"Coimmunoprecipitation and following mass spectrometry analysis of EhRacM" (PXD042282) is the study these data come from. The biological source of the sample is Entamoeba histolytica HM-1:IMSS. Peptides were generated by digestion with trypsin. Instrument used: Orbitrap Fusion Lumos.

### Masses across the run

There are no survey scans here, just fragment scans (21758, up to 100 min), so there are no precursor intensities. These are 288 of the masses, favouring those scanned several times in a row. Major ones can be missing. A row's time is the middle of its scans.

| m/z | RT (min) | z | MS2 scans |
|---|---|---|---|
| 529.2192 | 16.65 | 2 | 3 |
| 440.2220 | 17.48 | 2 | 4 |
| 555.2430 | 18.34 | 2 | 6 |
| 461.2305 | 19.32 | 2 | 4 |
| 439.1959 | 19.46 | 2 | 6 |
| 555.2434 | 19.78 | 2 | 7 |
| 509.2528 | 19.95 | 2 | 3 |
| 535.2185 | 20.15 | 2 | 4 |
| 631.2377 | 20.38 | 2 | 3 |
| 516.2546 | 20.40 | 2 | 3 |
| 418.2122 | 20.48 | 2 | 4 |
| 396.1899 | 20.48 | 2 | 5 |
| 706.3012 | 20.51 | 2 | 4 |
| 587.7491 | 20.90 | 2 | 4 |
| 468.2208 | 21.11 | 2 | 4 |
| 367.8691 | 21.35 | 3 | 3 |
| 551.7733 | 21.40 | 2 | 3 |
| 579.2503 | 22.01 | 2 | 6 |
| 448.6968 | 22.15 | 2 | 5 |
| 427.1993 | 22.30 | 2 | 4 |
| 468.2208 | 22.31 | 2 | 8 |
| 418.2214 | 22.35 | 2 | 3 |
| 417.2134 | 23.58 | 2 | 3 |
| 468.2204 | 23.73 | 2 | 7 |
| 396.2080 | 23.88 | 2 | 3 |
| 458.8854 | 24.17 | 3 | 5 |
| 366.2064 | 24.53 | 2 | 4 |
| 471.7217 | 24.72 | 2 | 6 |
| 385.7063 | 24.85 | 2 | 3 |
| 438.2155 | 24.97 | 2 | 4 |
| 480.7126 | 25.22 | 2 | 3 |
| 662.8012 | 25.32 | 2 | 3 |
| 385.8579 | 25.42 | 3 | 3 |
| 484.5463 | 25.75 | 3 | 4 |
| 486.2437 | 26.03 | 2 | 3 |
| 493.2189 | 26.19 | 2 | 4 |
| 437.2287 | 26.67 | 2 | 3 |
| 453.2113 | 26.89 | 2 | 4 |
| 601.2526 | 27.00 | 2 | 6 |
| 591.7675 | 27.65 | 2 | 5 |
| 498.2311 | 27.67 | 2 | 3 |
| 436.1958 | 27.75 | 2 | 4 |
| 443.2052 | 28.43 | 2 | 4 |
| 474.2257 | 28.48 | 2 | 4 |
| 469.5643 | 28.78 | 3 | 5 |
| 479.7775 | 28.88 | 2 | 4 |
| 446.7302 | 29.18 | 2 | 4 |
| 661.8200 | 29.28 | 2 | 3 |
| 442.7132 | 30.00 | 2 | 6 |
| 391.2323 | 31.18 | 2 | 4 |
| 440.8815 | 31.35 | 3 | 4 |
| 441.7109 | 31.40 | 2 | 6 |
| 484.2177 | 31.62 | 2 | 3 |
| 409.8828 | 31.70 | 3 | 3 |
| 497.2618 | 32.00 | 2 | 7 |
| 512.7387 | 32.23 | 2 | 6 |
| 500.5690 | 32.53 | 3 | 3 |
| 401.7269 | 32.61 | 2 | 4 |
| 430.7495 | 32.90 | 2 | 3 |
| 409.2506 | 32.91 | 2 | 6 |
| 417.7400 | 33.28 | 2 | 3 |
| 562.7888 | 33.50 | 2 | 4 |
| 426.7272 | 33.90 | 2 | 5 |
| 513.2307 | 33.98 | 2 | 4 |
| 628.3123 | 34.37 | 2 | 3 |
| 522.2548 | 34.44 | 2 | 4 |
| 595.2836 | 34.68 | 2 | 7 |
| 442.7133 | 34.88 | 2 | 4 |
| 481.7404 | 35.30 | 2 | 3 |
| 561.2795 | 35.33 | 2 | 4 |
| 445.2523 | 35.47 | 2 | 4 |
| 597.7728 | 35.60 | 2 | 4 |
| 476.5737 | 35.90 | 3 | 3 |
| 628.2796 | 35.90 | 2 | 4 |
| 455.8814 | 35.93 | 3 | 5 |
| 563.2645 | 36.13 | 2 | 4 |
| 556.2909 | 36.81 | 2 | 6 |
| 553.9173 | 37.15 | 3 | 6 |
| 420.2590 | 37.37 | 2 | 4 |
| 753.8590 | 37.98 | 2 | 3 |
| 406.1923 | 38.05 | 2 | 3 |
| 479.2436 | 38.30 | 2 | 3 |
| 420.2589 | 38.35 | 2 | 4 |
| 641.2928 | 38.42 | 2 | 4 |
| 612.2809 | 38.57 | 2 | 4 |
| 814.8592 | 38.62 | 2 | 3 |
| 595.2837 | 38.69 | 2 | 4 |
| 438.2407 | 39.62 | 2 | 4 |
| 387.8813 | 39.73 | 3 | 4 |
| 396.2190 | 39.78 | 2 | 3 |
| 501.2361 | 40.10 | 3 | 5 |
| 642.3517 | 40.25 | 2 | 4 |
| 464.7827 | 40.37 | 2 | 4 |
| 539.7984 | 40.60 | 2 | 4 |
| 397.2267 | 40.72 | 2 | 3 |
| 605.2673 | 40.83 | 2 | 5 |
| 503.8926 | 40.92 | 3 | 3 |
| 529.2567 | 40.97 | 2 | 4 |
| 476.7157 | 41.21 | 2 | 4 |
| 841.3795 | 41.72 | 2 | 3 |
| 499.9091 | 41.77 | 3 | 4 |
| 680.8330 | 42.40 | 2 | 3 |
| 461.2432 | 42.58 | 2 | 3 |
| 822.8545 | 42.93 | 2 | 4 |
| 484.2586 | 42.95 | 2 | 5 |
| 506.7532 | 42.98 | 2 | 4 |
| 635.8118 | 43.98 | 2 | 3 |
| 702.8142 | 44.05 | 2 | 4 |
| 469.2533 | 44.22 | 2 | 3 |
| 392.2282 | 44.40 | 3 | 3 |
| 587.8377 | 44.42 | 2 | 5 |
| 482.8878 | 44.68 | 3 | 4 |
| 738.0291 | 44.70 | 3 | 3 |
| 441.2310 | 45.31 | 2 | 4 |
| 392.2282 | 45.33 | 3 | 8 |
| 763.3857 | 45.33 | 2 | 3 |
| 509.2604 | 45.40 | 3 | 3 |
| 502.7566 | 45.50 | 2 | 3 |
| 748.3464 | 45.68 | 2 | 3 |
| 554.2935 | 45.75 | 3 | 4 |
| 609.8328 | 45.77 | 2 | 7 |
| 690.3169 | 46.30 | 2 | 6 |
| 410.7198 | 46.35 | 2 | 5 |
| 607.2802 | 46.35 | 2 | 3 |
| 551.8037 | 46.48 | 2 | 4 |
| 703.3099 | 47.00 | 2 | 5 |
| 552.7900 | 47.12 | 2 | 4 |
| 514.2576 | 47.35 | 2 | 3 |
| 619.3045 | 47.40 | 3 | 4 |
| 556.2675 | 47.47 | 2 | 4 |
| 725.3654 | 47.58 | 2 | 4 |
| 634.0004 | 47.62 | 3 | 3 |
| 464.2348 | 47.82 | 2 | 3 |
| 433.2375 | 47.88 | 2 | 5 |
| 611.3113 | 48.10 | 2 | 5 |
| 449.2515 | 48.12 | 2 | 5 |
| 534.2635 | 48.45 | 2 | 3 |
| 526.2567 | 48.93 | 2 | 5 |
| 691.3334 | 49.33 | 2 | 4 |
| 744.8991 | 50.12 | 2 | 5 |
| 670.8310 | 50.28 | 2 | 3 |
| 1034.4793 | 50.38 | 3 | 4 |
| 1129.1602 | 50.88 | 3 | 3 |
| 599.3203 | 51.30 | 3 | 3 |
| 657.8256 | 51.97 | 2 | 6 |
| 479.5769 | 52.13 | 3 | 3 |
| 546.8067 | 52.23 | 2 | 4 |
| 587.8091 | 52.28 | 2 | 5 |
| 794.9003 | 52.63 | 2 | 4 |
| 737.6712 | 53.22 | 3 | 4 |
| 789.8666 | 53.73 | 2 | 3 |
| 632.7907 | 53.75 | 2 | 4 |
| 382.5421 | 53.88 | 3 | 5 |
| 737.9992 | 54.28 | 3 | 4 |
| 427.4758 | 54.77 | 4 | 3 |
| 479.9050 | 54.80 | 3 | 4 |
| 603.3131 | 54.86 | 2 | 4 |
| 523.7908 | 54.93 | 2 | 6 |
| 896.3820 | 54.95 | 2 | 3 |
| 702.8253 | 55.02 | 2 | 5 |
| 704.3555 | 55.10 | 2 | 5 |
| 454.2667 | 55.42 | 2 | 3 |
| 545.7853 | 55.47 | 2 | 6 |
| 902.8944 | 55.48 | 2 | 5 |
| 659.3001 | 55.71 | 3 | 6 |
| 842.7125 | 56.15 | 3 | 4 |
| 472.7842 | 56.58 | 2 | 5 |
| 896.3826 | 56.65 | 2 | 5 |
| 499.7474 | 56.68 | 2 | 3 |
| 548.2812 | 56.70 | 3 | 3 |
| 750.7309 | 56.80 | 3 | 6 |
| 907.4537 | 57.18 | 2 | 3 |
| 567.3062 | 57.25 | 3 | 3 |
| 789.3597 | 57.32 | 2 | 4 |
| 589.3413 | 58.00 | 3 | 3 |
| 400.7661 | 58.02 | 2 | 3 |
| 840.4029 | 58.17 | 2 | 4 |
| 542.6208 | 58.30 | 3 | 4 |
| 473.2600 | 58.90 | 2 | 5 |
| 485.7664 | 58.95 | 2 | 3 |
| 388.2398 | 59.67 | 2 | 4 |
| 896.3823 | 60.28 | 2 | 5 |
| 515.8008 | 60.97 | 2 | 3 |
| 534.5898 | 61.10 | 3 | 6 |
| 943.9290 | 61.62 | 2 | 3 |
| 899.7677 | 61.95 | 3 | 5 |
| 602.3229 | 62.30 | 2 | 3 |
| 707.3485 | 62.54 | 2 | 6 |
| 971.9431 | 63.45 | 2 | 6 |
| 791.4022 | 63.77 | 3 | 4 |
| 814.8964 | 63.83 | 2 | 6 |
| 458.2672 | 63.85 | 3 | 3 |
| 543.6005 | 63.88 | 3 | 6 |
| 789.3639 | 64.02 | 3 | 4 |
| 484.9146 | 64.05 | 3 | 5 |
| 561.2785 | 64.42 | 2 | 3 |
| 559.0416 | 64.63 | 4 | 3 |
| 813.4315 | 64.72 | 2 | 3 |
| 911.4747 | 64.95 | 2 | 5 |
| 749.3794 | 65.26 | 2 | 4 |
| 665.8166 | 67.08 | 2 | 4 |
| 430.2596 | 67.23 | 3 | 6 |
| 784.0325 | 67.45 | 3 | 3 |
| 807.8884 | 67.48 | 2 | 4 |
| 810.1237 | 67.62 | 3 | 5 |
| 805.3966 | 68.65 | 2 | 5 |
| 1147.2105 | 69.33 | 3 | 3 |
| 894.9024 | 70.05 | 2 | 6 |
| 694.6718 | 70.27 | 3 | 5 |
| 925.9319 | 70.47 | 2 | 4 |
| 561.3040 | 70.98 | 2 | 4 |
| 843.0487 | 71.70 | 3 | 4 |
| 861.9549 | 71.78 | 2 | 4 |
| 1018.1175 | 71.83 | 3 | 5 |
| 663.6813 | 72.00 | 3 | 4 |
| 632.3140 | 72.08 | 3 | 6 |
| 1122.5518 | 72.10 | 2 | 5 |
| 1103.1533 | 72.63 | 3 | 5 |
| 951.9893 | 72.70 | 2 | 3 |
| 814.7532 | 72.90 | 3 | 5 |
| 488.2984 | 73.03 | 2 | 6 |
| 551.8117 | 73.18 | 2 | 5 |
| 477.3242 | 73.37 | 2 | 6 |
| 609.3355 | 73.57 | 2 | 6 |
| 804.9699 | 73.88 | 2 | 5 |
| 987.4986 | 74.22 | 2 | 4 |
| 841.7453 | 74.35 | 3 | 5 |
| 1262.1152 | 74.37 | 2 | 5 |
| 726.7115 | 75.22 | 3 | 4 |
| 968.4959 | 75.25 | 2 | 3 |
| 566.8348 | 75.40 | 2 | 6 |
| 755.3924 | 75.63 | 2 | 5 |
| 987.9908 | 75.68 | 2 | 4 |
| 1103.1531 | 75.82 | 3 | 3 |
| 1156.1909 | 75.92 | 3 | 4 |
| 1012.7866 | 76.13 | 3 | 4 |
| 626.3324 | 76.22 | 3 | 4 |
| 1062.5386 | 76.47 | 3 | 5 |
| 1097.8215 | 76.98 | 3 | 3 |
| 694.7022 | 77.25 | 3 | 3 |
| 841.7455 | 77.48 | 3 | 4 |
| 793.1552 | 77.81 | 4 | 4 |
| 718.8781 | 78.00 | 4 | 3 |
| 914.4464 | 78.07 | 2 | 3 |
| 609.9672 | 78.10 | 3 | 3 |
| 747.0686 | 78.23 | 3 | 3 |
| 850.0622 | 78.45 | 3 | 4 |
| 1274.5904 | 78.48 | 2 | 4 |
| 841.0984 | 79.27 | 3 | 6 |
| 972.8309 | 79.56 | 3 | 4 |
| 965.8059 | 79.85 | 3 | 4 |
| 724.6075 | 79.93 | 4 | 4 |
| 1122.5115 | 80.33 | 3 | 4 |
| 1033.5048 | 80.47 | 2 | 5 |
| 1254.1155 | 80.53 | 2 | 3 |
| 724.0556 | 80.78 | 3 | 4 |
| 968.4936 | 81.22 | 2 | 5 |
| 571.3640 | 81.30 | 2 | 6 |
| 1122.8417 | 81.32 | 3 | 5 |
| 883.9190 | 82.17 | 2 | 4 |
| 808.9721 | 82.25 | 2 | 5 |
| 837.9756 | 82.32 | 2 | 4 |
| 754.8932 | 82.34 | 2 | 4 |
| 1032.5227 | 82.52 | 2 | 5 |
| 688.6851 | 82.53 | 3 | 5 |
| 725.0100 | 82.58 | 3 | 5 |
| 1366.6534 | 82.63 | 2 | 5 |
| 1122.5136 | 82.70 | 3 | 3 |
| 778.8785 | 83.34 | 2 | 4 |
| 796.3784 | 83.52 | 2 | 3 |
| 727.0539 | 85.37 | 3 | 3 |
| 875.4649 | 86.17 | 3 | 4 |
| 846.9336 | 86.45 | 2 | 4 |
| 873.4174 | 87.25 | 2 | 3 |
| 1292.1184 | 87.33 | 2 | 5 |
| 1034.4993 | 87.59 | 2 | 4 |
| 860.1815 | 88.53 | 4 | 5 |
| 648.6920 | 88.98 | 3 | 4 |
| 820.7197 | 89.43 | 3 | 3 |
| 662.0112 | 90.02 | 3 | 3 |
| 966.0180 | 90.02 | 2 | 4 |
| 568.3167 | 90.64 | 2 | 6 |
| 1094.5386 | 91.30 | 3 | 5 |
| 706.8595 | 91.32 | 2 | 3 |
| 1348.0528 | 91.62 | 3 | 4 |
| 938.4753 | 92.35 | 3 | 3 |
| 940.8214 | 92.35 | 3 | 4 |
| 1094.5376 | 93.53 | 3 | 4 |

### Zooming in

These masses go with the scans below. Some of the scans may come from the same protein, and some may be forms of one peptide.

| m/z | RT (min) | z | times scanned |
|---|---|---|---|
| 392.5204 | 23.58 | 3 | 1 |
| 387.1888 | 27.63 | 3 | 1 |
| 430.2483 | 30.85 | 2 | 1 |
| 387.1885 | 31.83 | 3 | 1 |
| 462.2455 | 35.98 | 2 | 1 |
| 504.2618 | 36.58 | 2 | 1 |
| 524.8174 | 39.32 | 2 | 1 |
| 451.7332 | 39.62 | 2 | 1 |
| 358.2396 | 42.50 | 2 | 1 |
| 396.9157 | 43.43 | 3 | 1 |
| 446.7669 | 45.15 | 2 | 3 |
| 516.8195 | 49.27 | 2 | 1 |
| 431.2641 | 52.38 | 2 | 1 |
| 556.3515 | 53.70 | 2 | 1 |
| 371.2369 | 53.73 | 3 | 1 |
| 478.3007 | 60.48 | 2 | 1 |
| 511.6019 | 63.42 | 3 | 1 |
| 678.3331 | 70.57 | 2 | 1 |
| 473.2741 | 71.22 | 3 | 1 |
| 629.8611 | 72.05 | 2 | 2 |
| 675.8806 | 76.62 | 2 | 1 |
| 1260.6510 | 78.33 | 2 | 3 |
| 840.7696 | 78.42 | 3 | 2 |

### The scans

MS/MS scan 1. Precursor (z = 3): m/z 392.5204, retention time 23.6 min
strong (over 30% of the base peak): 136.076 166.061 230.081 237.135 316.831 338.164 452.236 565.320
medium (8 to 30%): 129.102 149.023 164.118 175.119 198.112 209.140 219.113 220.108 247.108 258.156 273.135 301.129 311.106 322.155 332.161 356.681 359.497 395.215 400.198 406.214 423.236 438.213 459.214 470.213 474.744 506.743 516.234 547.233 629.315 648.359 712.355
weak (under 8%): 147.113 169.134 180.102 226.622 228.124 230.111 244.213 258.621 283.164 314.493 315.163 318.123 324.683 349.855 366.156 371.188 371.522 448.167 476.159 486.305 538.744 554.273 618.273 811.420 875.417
Possible sequences:
- VHYM[Oxidation]LGHM[Oxidation]R [firm, 99%]
Ions assigned: {"136.076": "immonium Y", "175.119": "y1", "198.112": "y3-CH4SO²⁺", "209.140": "a2", "226.622": "y4-CH4SO²⁺", "230.111": "y3²⁺", "237.135": "b2", "258.156": "y2-CH4SO", "258.621": "y4²⁺", "283.164": "y5-CH4SO²⁺", "315.163": "y5²⁺", "322.155": "y2", "359.497": "y8³⁺", "371.188": "parent-CH4SO³⁺", "371.522": "parent-CH4SO³⁺+i", "395.215": "y3-CH4SO", "400.198": "b3", "438.213": "y7-CH4SO²⁺", "448.167": "int. HYM[Oxidation]", "452.236": "y4-CH4SO", "459.214": "y3", "470.213": "y7²⁺", "506.743": "y8-CH4SO²⁺", "516.234": "y4", "538.744": "y8²⁺", "547.233": "b4", "565.320": "y5-CH4SO", "629.315": "y5", "712.355": "y6-CH4SO", "875.417": "y7-CH4SO"}

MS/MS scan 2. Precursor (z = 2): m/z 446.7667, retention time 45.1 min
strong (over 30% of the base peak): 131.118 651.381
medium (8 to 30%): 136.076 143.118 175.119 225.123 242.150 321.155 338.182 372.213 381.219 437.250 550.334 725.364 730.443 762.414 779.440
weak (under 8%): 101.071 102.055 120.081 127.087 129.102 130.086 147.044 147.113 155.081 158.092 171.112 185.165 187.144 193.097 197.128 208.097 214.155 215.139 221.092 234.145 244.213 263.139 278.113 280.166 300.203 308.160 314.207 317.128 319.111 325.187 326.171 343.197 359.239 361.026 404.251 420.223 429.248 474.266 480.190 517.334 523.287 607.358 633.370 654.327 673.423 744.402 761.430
Possible sequences:
- LQTLVYR [firm, 99%]
Ions assigned: {"101.071": "immonium Q", "136.076": "immonium Y", "158.092": "y1-NH3", "175.119": "y1", "187.144": "int. TL-CO", "197.128": "int. TL-H2O", "214.155": "a2", "215.139": "int. TL", "225.123": "b2-NH3", "242.150": "b2", "263.139": "int. VY", "314.207": "int. TLV", "321.155": "y2-NH3", "325.187": "b3-H2O", "326.171": "b3-NH3", "338.182": "y2", "343.197": "b3", "381.219": "y6-H2O²⁺", "420.223": "y3-NH3", "437.250": "y3", "550.334": "y4", "633.370": "y5-H2O", "651.381": "y5", "761.430": "y6-H2O", "762.414": "y6-NH3", "779.440": "y6"}

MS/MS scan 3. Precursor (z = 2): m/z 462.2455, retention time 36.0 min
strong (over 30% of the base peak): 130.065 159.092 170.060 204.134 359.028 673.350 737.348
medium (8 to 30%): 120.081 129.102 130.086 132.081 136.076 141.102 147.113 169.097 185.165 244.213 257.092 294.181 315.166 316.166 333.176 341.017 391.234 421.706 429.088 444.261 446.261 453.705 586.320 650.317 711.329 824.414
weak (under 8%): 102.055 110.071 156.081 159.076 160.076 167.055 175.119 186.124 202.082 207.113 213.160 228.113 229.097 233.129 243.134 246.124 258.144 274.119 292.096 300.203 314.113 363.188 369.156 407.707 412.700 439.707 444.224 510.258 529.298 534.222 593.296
Possible sequences:
- VLSNFSEK [firm, 98%]
Ions assigned: {"102.055": "immonium E", "120.081": "immonium F", "129.102": "y1-H2O", "130.086": "y1-NH3", "147.113": "y1", "185.165": "a2", "213.160": "b2", "258.144": "y2-H2O", "363.188": "y3", "510.258": "y4", "711.329": "y6", "824.414": "y7"}
Probable co-eluting peptide: WSGM[Oxidation]LEGK (2+), giving y2 204.134, b2 274.119, y3 333.176, y4 446.261, y5 593.296, y6 650.317, y7 737.348

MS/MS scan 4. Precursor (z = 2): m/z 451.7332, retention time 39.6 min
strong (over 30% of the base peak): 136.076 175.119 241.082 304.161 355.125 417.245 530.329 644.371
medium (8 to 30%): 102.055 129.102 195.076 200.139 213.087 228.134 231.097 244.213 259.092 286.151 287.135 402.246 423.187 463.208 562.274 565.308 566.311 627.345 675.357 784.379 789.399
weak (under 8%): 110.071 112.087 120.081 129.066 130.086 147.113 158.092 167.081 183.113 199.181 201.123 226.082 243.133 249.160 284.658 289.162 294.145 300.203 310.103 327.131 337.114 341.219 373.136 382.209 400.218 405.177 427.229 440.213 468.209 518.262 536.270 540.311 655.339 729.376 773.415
Possible sequences:
- EENLLER [firm, 99%]
Ions assigned: {"102.055": "a1", "112.087": "immonium R-NH3", "158.092": "y1-NH3", "175.119": "y1", "200.139": "int. NL-CO", "228.134": "int. NL", "231.097": "a2", "241.082": "b2-H2O", "243.133": "int. LE", "259.092": "b2", "286.151": "y2-H2O", "287.135": "y2-NH3", "304.161": "y2", "341.219": "int. NLL", "355.125": "b3-H2O", "373.136": "b3", "400.218": "y3-NH3", "417.245": "y3", "468.209": "b4-H2O", "530.329": "y4", "627.345": "y5-NH3", "644.371": "y5", "773.415": "y6"}

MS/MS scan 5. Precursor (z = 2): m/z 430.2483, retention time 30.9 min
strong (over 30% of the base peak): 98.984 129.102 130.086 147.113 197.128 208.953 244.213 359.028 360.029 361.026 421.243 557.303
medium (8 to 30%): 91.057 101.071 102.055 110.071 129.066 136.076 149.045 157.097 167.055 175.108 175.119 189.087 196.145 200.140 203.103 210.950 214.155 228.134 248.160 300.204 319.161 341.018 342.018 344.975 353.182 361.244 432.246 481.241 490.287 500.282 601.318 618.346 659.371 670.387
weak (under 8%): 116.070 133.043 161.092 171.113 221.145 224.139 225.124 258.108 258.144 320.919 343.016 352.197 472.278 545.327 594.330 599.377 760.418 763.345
Possible sequences:
- QLQELTK [firm, 99%]
Ions assigned: {"101.071": "a1", "102.055": "immonium E", "129.102": "y1-H2O", "130.086": "y1-NH3", "147.113": "y1", "214.155": "a2", "224.139": "b2-H2O", "225.124": "b2-NH3", "248.160": "y2", "352.197": "b3-H2O", "353.182": "b3-NH3", "361.244": "y3", "421.243": "parent-H2O²⁺", "472.278": "y4-H2O", "481.241": "b4-H2O", "490.287": "y4", "594.330": "b5-H2O", "601.318": "y5-NH3", "618.346": "y5"}
Probable co-eluting peptide: TTNIIGDK (2+), giving b2 203.103, y3 319.161, y4 432.246, y5 545.327, y6 659.371, y7 760.418

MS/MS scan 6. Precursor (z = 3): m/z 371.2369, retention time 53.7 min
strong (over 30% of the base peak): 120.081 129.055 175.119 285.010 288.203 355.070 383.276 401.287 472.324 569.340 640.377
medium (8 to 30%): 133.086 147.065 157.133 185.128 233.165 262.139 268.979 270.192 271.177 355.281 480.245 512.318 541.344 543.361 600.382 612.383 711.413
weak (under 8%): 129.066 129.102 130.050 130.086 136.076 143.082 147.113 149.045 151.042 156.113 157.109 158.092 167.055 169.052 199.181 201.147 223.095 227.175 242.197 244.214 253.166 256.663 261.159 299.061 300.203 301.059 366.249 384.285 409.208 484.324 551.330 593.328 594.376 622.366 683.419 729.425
Possible sequences:
- RLLEGAALLR [firm, 99%]
Ions assigned: {"129.066": "int. GA", "143.082": "int. AA", "157.109": "y1-H2O", "157.133": "int. AL-CO", "158.092": "y1-NH3", "175.119": "y1", "185.128": "int. AL", "199.181": "int. LL-CO", "201.147": "y3²⁺", "227.175": "int. LL", "242.197": "a2", "253.166": "b2-NH3", "256.663": "b4²⁺", "270.192": "b2", "271.177": "y2-NH3", "288.203": "y2", "355.281": "a3", "366.249": "b3-NH3", "383.276": "b3", "401.287": "y3", "472.324": "y4", "484.324": "a4", "512.318": "b4", "541.344": "a5", "543.361": "y5", "551.330": "b5-H2O", "569.340": "b5", "600.382": "y6", "612.383": "a6", "622.366": "b6-H2O", "640.377": "b6", "683.419": "a7", "711.413": "b7", "729.425": "y7"}

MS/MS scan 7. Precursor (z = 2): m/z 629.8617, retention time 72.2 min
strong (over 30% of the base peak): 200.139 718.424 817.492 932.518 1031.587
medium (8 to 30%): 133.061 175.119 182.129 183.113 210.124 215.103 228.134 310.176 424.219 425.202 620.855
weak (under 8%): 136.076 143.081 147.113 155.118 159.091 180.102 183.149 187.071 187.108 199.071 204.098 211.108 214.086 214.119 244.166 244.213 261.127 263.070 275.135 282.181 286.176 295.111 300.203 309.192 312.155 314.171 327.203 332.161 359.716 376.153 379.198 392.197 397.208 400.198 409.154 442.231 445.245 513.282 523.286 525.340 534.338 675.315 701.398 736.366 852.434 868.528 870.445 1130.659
Possible sequences:
- QVVDVPSFLVR [firm, 99%]
Ions assigned: {"175.119": "y1", "187.108": "int. VD-CO", "200.139": "a2", "210.124": "b2-H2O", "211.108": "b2-NH3", "215.103": "int. VD", "228.134": "b2", "309.192": "b3-H2O", "310.176": "b3-NH3", "312.155": "int. DVP", "314.171": "int. VVD", "327.203": "b3", "332.161": "int. PSF", "359.716": "y6²⁺", "424.219": "b4-H2O", "425.202": "b4-NH3", "442.231": "b4", "445.245": "int. PSFL", "523.286": "b5-H2O", "534.338": "y4", "620.855": "parent-H2O²⁺", "701.398": "y6-NH3", "718.424": "y6", "817.492": "y7", "932.518": "y8", "1031.587": "y9", "1130.659": "y10"}

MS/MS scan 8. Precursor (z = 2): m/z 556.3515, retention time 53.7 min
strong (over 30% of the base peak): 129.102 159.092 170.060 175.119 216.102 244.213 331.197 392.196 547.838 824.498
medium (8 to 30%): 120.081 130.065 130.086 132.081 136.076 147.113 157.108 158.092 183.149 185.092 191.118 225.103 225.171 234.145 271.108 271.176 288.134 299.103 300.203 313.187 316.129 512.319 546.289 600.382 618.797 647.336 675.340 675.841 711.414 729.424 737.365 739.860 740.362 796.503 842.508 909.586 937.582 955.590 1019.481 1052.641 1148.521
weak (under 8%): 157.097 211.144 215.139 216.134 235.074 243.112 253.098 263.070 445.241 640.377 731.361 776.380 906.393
The same neutral mass as scan 6, in a different charge state and at about the same time. The peaks in common include that scan's b4, b6, b7, y1, y6 and y7.
Possible sequences:
- RLLEGAALLR [firm, 99%]
Ions assigned: {"157.108": "y1-H2O", "158.092": "y1-NH3", "175.119": "y1", "271.176": "y2-NH3", "313.187": "int. GAAL", "512.319": "b4", "547.838": "parent-NH3²⁺", "600.382": "y6", "640.377": "b6", "711.414": "b7", "729.424": "y7", "796.503": "a8", "824.498": "b8", "842.508": "y8", "909.586": "a9", "937.582": "b9", "955.590": "y9"}

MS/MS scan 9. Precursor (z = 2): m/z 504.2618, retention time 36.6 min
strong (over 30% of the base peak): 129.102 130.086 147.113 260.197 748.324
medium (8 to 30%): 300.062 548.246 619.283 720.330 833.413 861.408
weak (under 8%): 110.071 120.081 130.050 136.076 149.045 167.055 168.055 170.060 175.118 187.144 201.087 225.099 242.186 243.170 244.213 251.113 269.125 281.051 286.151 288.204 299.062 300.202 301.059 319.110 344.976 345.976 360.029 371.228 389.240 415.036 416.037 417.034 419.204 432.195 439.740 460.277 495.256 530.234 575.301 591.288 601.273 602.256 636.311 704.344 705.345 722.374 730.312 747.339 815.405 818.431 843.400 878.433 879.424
Possible sequences:
- ERFDAELK [firm, 99%]
Ions assigned: {"120.081": "immonium F", "129.102": "y1-H2O", "130.086": "y1-NH3", "147.113": "y1", "201.087": "int. AE", "242.186": "y2-H2O", "243.170": "y2-NH3", "260.197": "y2", "269.125": "b2-NH3", "286.151": "b2", "371.228": "y3-H2O", "389.240": "y3", "419.204": "int. RFD", "439.740": "y7²⁺", "460.277": "y4", "495.256": "parent-H2O²⁺", "530.234": "b4-H2O", "548.246": "b4", "575.301": "y5", "591.288": "a5", "601.273": "b5-H2O", "602.256": "b5-NH3", "619.283": "b5", "705.345": "y6-NH3", "720.330": "a6", "722.374": "y6", "730.312": "b6-H2O", "748.324": "b6", "833.413": "a7", "843.400": "b7-H2O", "861.408": "b7"}

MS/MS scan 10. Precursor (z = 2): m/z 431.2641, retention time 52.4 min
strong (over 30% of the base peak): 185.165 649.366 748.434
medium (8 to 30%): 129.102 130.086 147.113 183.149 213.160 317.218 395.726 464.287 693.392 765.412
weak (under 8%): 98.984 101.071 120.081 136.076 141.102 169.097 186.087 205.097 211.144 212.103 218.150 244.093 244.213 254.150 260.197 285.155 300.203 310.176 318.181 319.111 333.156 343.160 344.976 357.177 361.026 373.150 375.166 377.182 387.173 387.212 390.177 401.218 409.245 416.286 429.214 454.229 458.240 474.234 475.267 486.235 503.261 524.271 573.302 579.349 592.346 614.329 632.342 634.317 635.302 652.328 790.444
Possible sequences:
- LVGQFGLK [firm, 99%]
Ions assigned: {"101.071": "immonium Q", "120.081": "immonium F", "129.102": "y1-H2O", "130.086": "y1-NH3", "147.113": "y1", "185.165": "a2", "186.087": "int. GQ", "205.097": "int. FG", "213.160": "b2", "260.197": "y2", "285.155": "int. VGQ", "317.218": "y3", "318.181": "int. FGL", "333.156": "int. GQF", "390.177": "int. GQFG", "464.287": "y4", "592.346": "y5", "632.342": "y6-NH3", "649.366": "y6", "748.434": "y7"}

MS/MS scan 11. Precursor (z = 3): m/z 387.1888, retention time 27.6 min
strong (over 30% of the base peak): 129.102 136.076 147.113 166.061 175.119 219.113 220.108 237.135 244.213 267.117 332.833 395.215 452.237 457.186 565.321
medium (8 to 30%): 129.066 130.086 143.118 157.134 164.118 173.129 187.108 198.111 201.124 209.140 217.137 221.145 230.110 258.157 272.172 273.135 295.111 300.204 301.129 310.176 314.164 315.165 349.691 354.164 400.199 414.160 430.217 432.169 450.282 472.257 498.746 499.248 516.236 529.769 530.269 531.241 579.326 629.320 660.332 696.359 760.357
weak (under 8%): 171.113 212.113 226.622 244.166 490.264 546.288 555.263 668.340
Against scan 1, the neutral mass is about 15.99 Da lighter. Recurring here: that scan's b2, b3, y1, y3²⁺, y4, y5 and y5²⁺. Moved by the same mass, divided by the ion's charge: scan 1's b4 to 531.241, y8³⁺ to 354.164.
Possible sequences:
- VHYMLGHM[Oxidation]R [firm, 99%]
Ions assigned: {"136.076": "immonium Y", "175.119": "y1", "198.111": "y3-CH4SO²⁺", "209.140": "a2", "230.110": "y3²⁺", "237.135": "b2", "258.157": "y2-CH4SO", "315.165": "y5²⁺", "354.164": "y8³⁺", "395.215": "y3-CH4SO", "400.199": "b3", "432.169": "int. HYM", "452.237": "y4-CH4SO", "516.236": "y4", "531.241": "b4", "565.321": "y5-CH4SO", "629.320": "y5", "696.359": "y6-CH4SO", "760.357": "y6"}

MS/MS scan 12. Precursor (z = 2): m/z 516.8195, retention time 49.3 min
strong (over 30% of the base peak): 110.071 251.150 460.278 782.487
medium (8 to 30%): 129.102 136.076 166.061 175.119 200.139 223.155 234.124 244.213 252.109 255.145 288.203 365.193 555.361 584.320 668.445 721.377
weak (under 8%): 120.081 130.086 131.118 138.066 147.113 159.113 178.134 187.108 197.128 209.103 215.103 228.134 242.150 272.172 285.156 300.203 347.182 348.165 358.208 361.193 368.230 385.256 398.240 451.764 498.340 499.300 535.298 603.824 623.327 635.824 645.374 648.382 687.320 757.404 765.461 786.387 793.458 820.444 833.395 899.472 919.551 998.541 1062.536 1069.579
Possible sequences:
- LHNLGILPR [firm, 99%]
Ions assigned: {"110.071": "immonium H", "175.119": "y1", "200.139": "int. NL-CO", "223.155": "a2", "228.134": "int. NL", "251.150": "b2", "252.109": "int. HN", "255.145": "y2-NH3", "272.172": "y2", "285.156": "int. NLG", "347.182": "b3-H2O", "348.165": "b3-NH3", "365.193": "b3", "368.230": "y3-NH3", "385.256": "y3", "398.240": "int. NLGI", "451.764": "y8-NH3²⁺", "460.278": "y8²⁺", "498.340": "y4", "535.298": "b5", "555.361": "y5", "648.382": "b6", "668.445": "y6", "765.461": "y7-NH3", "782.487": "y7", "919.551": "y8"}

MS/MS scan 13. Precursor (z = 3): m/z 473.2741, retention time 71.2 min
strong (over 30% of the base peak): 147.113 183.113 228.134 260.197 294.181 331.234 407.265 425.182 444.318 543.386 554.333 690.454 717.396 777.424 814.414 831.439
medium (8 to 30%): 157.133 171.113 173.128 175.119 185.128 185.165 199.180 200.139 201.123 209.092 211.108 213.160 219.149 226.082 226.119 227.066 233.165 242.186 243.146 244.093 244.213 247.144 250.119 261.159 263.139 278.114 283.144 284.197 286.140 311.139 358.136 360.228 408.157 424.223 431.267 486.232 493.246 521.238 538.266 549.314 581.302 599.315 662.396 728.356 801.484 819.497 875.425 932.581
Possible sequences:
- DQNKLEFVLALK [firm, 99%]
Ions assigned: {"147.113": "y1", "226.082": "b2-H2O", "227.066": "b2-NH3", "242.186": "y2-H2O", "244.093": "b2", "260.197": "y2", "284.197": "int. VLA", "331.234": "y3", "358.136": "b3", "360.228": "int. FVL", "431.267": "int. FVLA", "444.318": "y4", "486.232": "b4", "543.386": "y5", "581.302": "b5-H2O", "599.315": "b5", "690.454": "y6", "728.356": "b6", "801.484": "y7-H2O", "819.497": "y7", "875.425": "b7", "932.581": "y8"}
Probable co-eluting peptide: LNYFLFK (2+), giving b2 228.134, y2 294.181, y3 407.265, b4 538.266, y4 554.333, y5 717.396, y6 831.439

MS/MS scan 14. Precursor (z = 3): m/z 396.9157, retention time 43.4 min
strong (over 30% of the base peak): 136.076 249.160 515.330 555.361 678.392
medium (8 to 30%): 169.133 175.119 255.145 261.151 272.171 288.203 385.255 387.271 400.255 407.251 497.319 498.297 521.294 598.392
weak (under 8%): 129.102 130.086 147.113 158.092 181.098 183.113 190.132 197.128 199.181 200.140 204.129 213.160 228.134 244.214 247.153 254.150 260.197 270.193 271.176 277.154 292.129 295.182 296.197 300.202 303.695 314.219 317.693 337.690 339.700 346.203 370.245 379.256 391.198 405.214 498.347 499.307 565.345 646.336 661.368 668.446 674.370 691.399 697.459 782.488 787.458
Compared with scan 12, this peptide measures about 156.10 Da heavier. Shared peaks include that scan's y1, y2, y3, y5, y6 and y7. Moved by the same mass: scan 12's b2 to 407.251 (b3 here), b3 to 521.294 (b4 here), b5 to 691.399 (b6 here).
Possible sequences:
- RLHNLGILPR [firm, 99%]
Ions assigned: {"158.092": "y1-NH3", "175.119": "y1", "204.129": "b3²⁺", "255.145": "y2-NH3", "261.151": "b4²⁺", "270.193": "b2", "272.171": "y2", "317.693": "b5²⁺", "337.690": "b6-NH3²⁺", "346.203": "b6²⁺", "379.256": "a3", "385.255": "y3", "407.251": "b3", "521.294": "b4", "555.361": "y5", "668.446": "y6", "674.370": "b6-NH3", "691.399": "b6", "782.488": "y7", "787.458": "b7-NH3"}

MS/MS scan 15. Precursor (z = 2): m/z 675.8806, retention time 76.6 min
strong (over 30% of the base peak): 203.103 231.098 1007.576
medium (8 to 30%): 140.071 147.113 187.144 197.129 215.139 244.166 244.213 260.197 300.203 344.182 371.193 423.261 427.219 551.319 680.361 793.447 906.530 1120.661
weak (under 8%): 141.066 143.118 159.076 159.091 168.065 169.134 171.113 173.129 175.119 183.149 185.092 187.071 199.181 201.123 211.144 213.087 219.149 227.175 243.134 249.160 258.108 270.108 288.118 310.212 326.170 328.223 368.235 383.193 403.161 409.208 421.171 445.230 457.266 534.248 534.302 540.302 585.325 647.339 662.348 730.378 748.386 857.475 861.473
Possible sequences:
- TEITLIEQYIK [firm, 99%]
Ions assigned: {"147.113": "y1", "187.144": "int. IT-CO", "197.129": "int. IT-H2O", "199.181": "int. LI-CO", "203.103": "a2", "213.087": "b2-H2O", "215.139": "int. IT", "227.175": "int. LI", "231.098": "b2", "243.134": "int. EI", "258.108": "int. EQ", "260.197": "y2", "310.212": "int. ITL-H2O", "326.170": "b3-H2O", "328.223": "int. ITL", "344.182": "b3", "371.193": "int. IEQ", "403.161": "int. EQY-H2O", "421.171": "int. EQY", "423.261": "y3", "427.219": "b4-H2O", "445.230": "b4", "457.266": "int. EITL", "540.302": "b5-H2O", "551.319": "y4", "662.348": "y5-H2O", "680.361": "y5", "793.447": "y6", "906.530": "y7", "1007.576": "y8", "1120.661": "y9"}

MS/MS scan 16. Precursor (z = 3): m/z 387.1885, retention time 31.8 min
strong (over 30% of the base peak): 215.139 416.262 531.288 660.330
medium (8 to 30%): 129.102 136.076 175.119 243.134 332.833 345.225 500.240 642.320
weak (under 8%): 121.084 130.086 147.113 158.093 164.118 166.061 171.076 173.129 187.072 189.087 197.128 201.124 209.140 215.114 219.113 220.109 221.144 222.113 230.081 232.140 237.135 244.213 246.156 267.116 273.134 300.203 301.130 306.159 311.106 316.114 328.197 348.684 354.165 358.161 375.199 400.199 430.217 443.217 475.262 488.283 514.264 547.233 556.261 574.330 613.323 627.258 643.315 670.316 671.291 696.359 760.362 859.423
The same precursor as scan 11, but 4 min later. A modification may sit on another residue here, which would move the fragments between the two sites. Recurring here: scan 11's b2, b3, y1, y6 and y8³⁺.
Possible sequences:
- VHYM[Oxidation]LGHMR [firm, 99%]
Ions assigned: {"136.076": "immonium Y", "158.093": "y1-NH3", "175.119": "y1", "209.140": "a2", "222.113": "y3²⁺", "237.135": "b2", "306.159": "y2", "354.165": "y8³⁺", "400.199": "b3", "443.217": "y3", "500.240": "y4", "547.233": "b4", "613.323": "y5", "696.359": "y6-CH4SO", "760.362": "y6", "859.423": "y7-CH4SO"}
Probable co-eluting peptide: IEDALGR (2+), giving y2 232.140, b2 243.134, y3 345.225, b3 358.161, y4 416.262, y5 531.288, y6 660.330

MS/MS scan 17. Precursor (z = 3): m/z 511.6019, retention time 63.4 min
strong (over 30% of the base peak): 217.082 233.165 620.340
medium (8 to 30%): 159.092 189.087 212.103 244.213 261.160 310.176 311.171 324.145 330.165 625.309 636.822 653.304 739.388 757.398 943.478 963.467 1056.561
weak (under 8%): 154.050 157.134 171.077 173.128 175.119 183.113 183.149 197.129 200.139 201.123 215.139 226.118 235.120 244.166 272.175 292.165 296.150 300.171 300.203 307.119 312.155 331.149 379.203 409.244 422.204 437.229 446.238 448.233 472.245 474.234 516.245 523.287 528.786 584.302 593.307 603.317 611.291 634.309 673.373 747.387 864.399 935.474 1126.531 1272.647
Possible sequences:
- FISEIWHPNVYK [firm, 99%]
Ions assigned: {"159.092": "immonium W", "173.128": "int. IS-CO", "183.113": "int. IS-H2O", "189.087": "int. SE-CO", "201.123": "int. IS", "212.103": "int. PN", "217.082": "int. SE", "233.165": "a2", "235.120": "int. HP", "261.160": "b2", "272.175": "int. IW-CO", "292.165": "y2-H2O", "296.150": "int. WH-CO", "300.171": "int. IW", "310.176": "y2", "311.171": "int. PNV", "312.155": "int. ISE-H2O", "324.145": "int. WH", "330.165": "int. ISE", "379.203": "y6²⁺", "409.244": "y3", "437.229": "int. IWH", "448.233": "int. HPNV", "472.245": "y7²⁺", "474.234": "int. PNVY", "516.245": "int. SEIW", "523.287": "y4", "528.786": "y8²⁺", "584.302": "y9-H2O²⁺", "593.307": "y9²⁺", "603.317": "y5-NH3", "620.340": "y5", "636.822": "y10²⁺", "757.398": "y6", "943.478": "y7", "1056.561": "y8", "1272.647": "y10"}

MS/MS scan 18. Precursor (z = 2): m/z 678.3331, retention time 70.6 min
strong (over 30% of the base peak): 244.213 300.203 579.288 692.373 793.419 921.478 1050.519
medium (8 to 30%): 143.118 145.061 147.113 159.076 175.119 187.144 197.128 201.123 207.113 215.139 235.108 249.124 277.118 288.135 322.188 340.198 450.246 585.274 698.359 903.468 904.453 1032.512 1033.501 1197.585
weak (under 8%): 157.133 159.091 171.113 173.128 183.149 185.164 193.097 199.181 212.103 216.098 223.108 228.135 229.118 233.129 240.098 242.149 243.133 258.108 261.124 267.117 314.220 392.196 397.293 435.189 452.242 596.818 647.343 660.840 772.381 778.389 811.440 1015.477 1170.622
Possible sequences:
- ASFEQTLEQFR [firm, 99%]
Ions assigned: {"159.076": "b2", "175.119": "y1", "187.144": "int. TL-CO", "197.128": "int. TL-H2O", "207.113": "int. SF-CO", "215.139": "int. TL", "235.108": "int. SF", "240.098": "int. EQ-H2O", "243.133": "int. LE", "249.124": "int. FE-CO", "258.108": "int. EQ", "277.118": "int. FE", "288.135": "b3-H2O", "322.188": "y2", "435.189": "b4", "450.246": "y3", "452.242": "y7-H2O²⁺", "579.288": "y4", "692.373": "y5", "793.419": "y6", "903.468": "y7-H2O", "904.453": "y7-NH3", "921.478": "y7", "1032.512": "y8-H2O", "1033.501": "y8-NH3", "1050.519": "y8", "1197.585": "y9"}

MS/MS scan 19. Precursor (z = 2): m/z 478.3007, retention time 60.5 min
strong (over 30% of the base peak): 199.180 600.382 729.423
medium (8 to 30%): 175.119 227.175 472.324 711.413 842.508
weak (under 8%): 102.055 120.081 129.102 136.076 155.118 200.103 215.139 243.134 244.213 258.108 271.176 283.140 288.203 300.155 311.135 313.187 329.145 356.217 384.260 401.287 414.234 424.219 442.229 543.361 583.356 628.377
Relative to scan 8, this peptide measures about 156.10 Da lighter. Recurring here: scan 8's y1, y6, y7 and y8. Moved by the same mass: scan 8's b4 to 356.217 (b3 here).
Possible sequences:
- LLEGAALLR [firm, 99%]
Ions assigned: {"102.055": "immonium E", "175.119": "y1", "199.180": "a2", "200.103": "int. GAA", "215.139": "int. LE-CO", "227.175": "b2", "243.134": "int. LE", "258.108": "int. EGA", "271.176": "y2-NH3", "288.203": "y2", "300.155": "int. LEG", "313.187": "int. GAAL", "329.145": "int. EGAA", "356.217": "b3", "384.260": "y3-NH3", "401.287": "y3", "472.324": "y4", "543.361": "y5", "583.356": "y6-NH3", "600.382": "y6", "711.413": "y7-H2O", "729.423": "y7", "842.508": "y8"}

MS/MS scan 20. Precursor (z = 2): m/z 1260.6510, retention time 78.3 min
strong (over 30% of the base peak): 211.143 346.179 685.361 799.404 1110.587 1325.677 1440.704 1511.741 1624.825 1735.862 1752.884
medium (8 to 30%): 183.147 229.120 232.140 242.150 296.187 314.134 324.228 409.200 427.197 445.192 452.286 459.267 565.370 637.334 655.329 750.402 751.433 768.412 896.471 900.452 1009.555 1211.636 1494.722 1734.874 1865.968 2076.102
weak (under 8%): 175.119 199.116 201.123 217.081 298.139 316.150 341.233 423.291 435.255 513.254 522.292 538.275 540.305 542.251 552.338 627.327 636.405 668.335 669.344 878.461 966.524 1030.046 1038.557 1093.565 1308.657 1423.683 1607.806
Possible sequences:
- VESEPLIQLADNTPLTNPEINGR [firm, 99%]
Ions assigned: {"175.119": "y1", "183.147": "int. PL-CO", "201.123": "a2", "211.143": "int. PL", "217.081": "int. ES", "229.120": "b2", "232.140": "y2", "242.150": "int. IQ", "298.139": "b3-H2O", "314.134": "int. SEP", "316.150": "b3", "324.228": "int. PLI", "346.179": "y3", "445.192": "b4", "452.286": "int. PLIQ", "459.267": "y4", "565.370": "int. PLIQL", "636.405": "int. PLIQLA", "655.329": "b6", "668.335": "y6-NH3", "685.361": "y6", "750.402": "b7-H2O", "768.412": "b7", "799.404": "y7", "878.461": "b8-H2O", "896.471": "b8", "900.452": "y8", "1009.555": "b9", "1030.046": "y19-NH3²⁺", "1038.557": "y19²⁺", "1093.565": "y10-NH3", "1110.587": "y10", "1211.636": "y11", "1308.657": "y12-NH3", "1325.677": "y12", "1423.683": "y13-NH3", "1440.704": "y13", "1494.722": "y14-NH3", "1511.741": "y14", "1607.806": "y15-NH3", "1624.825": "y15", "1734.874": "y16-H2O", "1735.862": "y16-NH3", "1752.884": "y16", "1865.968": "y17", "2076.102": "y19"}

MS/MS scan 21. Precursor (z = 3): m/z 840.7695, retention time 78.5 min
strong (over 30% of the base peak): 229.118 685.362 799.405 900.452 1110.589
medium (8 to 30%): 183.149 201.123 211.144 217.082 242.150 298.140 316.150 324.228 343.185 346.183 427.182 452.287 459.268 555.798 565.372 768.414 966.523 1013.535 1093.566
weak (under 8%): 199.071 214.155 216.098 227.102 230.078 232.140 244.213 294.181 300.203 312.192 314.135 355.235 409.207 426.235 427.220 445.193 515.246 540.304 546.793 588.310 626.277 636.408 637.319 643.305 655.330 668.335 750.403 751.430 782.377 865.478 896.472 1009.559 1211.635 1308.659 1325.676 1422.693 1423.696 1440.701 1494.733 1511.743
The same neutral mass as scan 20, in a different charge state and at about the same time. Shared peaks include that scan's y6, y7, y8, y10, y11, y12, y13 and y14.
Possible sequences:
- VESEPLIQLADNTPLTNPEINGR [firm, 99%]
Ions assigned: {"183.149": "int. PL-CO", "199.071": "int. ES-H2O", "201.123": "a2", "211.144": "int. PL", "214.155": "int. IQ-CO", "216.098": "int. NT", "217.082": "int. ES", "227.102": "int. EP", "229.118": "b2", "230.078": "int. DN", "232.140": "y2", "242.150": "int. IQ", "294.181": "int. TPL-H2O", "298.140": "b3-H2O", "312.192": "int. TPL", "314.135": "int. SEP", "316.150": "b3", "324.228": "int. PLI", "343.185": "y6²⁺", "346.183": "y3", "355.235": "int. LIQ", "426.235": "int. NTPL", "427.182": "b4-H2O", "427.220": "int. SEPL", "445.193": "b4", "452.287": "int. PLIQ", "459.268": "y4", "546.793": "y10-H2O²⁺", "555.798": "y10²⁺", "565.372": "int. PLIQL", "588.310": "y5", "636.408": "int. PLIQLA", "637.319": "b6-H2O", "655.330": "b6", "668.335": "y6-NH3", "685.362": "y6", "750.403": "b7-H2O", "768.414": "b7", "782.377": "y7-NH3", "799.405": "y7", "896.472": "b8", "900.452": "y8", "1009.559": "b9", "1013.535": "y9", "1093.566": "y10-NH3", "1110.589": "y10", "1211.635": "y11", "1308.659": "y12-NH3", "1325.676": "y12", "1422.693": "y13-H2O", "1423.696": "y13-H2O+i", "1440.701": "y13", "1511.743": "y14"}

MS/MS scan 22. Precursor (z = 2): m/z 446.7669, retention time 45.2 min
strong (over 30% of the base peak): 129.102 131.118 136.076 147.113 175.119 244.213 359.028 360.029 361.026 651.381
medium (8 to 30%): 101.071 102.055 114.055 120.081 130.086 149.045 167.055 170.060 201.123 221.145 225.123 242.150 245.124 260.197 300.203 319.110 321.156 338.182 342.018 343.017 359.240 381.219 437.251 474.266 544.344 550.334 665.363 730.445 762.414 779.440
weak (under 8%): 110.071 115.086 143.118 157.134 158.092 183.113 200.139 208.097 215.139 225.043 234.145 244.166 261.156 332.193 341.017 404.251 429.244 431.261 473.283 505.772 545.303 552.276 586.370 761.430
The same precursor as scan 2 and at about the same time. Shared peaks include that scan's b2, y1, y2, y3, y4, y5 and y6.
Possible sequences:
- LQTLVYR [firm, 99%]
Ions assigned: {"101.071": "immonium Q", "136.076": "immonium Y", "158.092": "y1-NH3", "175.119": "y1", "225.123": "b2-NH3", "242.150": "b2", "321.156": "y2-NH3", "338.182": "y2", "381.219": "y6-H2O²⁺", "437.251": "y3", "550.334": "y4", "651.381": "y5", "761.430": "y6-H2O", "762.414": "y6-NH3", "779.440": "y6"}

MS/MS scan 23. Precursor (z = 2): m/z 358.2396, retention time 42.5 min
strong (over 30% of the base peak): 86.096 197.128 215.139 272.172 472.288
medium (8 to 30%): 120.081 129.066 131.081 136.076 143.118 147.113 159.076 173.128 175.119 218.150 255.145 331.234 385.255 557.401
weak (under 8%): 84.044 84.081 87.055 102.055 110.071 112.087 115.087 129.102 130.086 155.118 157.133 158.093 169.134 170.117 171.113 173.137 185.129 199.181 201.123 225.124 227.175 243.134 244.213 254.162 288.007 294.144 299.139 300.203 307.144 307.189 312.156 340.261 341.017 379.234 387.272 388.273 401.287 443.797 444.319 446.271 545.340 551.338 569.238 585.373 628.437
Possible sequences:
- SALILAK [firm, 99%]
Ions assigned: {"84.081": "immonium K-NH3", "86.096": "immonium L/I", "129.102": "y1-H2O", "130.086": "y1-NH3", "131.081": "a2", "147.113": "y1", "159.076": "b2", "201.123": "y2-NH3", "218.150": "y2", "331.234": "y3", "340.261": "int. LIL", "444.319": "y4", "557.401": "y5", "628.437": "y6"}

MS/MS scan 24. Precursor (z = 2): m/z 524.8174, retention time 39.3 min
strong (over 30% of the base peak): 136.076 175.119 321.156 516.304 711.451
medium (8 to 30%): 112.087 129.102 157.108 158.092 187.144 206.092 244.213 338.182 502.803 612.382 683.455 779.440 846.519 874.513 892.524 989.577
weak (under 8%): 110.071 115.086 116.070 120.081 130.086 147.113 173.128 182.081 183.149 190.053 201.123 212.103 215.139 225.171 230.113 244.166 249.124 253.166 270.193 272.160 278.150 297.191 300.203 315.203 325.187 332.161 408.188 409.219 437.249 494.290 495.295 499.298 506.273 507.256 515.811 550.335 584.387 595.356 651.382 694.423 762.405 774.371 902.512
Against scan 22, this peptide measures about 156.10 Da heavier. Shared peaks include scan 22's y1, y2, y3, y4, y5 and y6.
Possible sequences:
- RLQTLVYR [firm, 99%]
Ions assigned: {"112.087": "immonium R-NH3", "136.076": "immonium Y", "157.108": "y1-H2O", "158.092": "y1-NH3", "175.119": "y1", "187.144": "int. TL-CO", "212.103": "int. QT-H2O", "215.139": "int. TL", "230.113": "int. QT", "253.166": "b2-NH3", "270.193": "b2", "321.156": "y2-NH3", "338.182": "y2", "437.249": "y3", "499.298": "b4", "515.811": "parent-H2O²⁺", "516.304": "parent-NH3²⁺", "550.335": "y4", "584.387": "a5", "595.356": "b5-NH3", "612.382": "b5", "651.382": "y5", "683.455": "a6", "694.423": "b6-NH3", "711.451": "b6", "779.440": "y6", "846.519": "a7", "874.513": "b7", "892.524": "y7"}

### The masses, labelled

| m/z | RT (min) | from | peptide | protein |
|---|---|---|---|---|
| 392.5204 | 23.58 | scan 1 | VHYM[Oxidation]LGHM[Oxidation]R | 2.t00127 |
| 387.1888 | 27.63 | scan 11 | VHYMLGHM[Oxidation]R | 2.t00127 |
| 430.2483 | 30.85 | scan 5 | QLQELTK | E2 ubiquitin-conjugating enzyme (C4M2Y3) |
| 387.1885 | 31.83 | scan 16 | VHYM[Oxidation]LGHMR | 2.t00127 |
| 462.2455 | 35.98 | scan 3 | VLSNFSEK | WD domain containing protein (C4M4E0) |
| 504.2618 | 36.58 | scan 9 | ERFDAELK | 2.t00127 |
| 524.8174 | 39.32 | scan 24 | RLQTLVYR | 2.t00127 |
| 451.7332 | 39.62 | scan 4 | EENLLER | 2.t00127 |
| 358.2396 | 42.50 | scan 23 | SALILAK | E2 ubiquitin-conjugating enzyme (C4M2Y3) |
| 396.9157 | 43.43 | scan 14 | RLHNLGILPR | 2.t00127 |
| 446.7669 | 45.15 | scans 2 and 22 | LQTLVYR | 2.t00127 |
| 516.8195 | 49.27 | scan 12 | LHNLGILPR | 2.t00127 |
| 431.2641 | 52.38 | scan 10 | LVGQFGLK | 2.t00127 |
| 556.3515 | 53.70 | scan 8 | RLLEGAALLR | 2.t00127 |
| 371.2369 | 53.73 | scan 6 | RLLEGAALLR | 2.t00127 |
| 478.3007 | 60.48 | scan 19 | LLEGAALLR | 2.t00127 |
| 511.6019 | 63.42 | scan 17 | FISEIWHPNVYK | E2 ubiquitin-conjugating enzyme (C4M2Y3) |
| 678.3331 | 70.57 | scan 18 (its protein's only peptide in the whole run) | ASFEQTLEQFR | DNA-directed RNA polymerase subunit (A0A8U0WPB3) (rests on one peptide) |
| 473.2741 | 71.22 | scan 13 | DQNKLEFVLALK | 2.t00127 |
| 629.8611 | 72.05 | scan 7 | QVVDVPSFLVR | 2.t00127 |
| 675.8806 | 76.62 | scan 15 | TEITLIEQYIK | WD domain containing protein (C4M4E0) |
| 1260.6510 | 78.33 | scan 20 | VESEPLIQLADNTPLTNPEINGR | 2.t00127 |
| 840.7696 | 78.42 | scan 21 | VESEPLIQLADNTPLTNPEINGR | 2.t00127 |

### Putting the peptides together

- Scans 1, 2, 4, 6, 7, 8, 9, 10, 11, 12, 13, 14, 16, 19, 20, 21, 22 and 24: 13 peptides of Small ribosomal subunit protein uS4 (2.t00127, O15612). These scans cover residues 22-37, 45-53, 69-115 and 139-172 of its 185 residues.
- Scans 3 and 15: 2 peptides of WD domain containing protein (EHI_156410, C4M4E0). These scans cover residues 536-543 and 742-752 of its 1086 residues.
- Scans 5, 17 and 23: 3 peptides of E2 ubiquitin-conjugating enzyme (EHI_048700, C4M2Y3). These scans cover residues 5-18 and 73-84 of its 165 residues.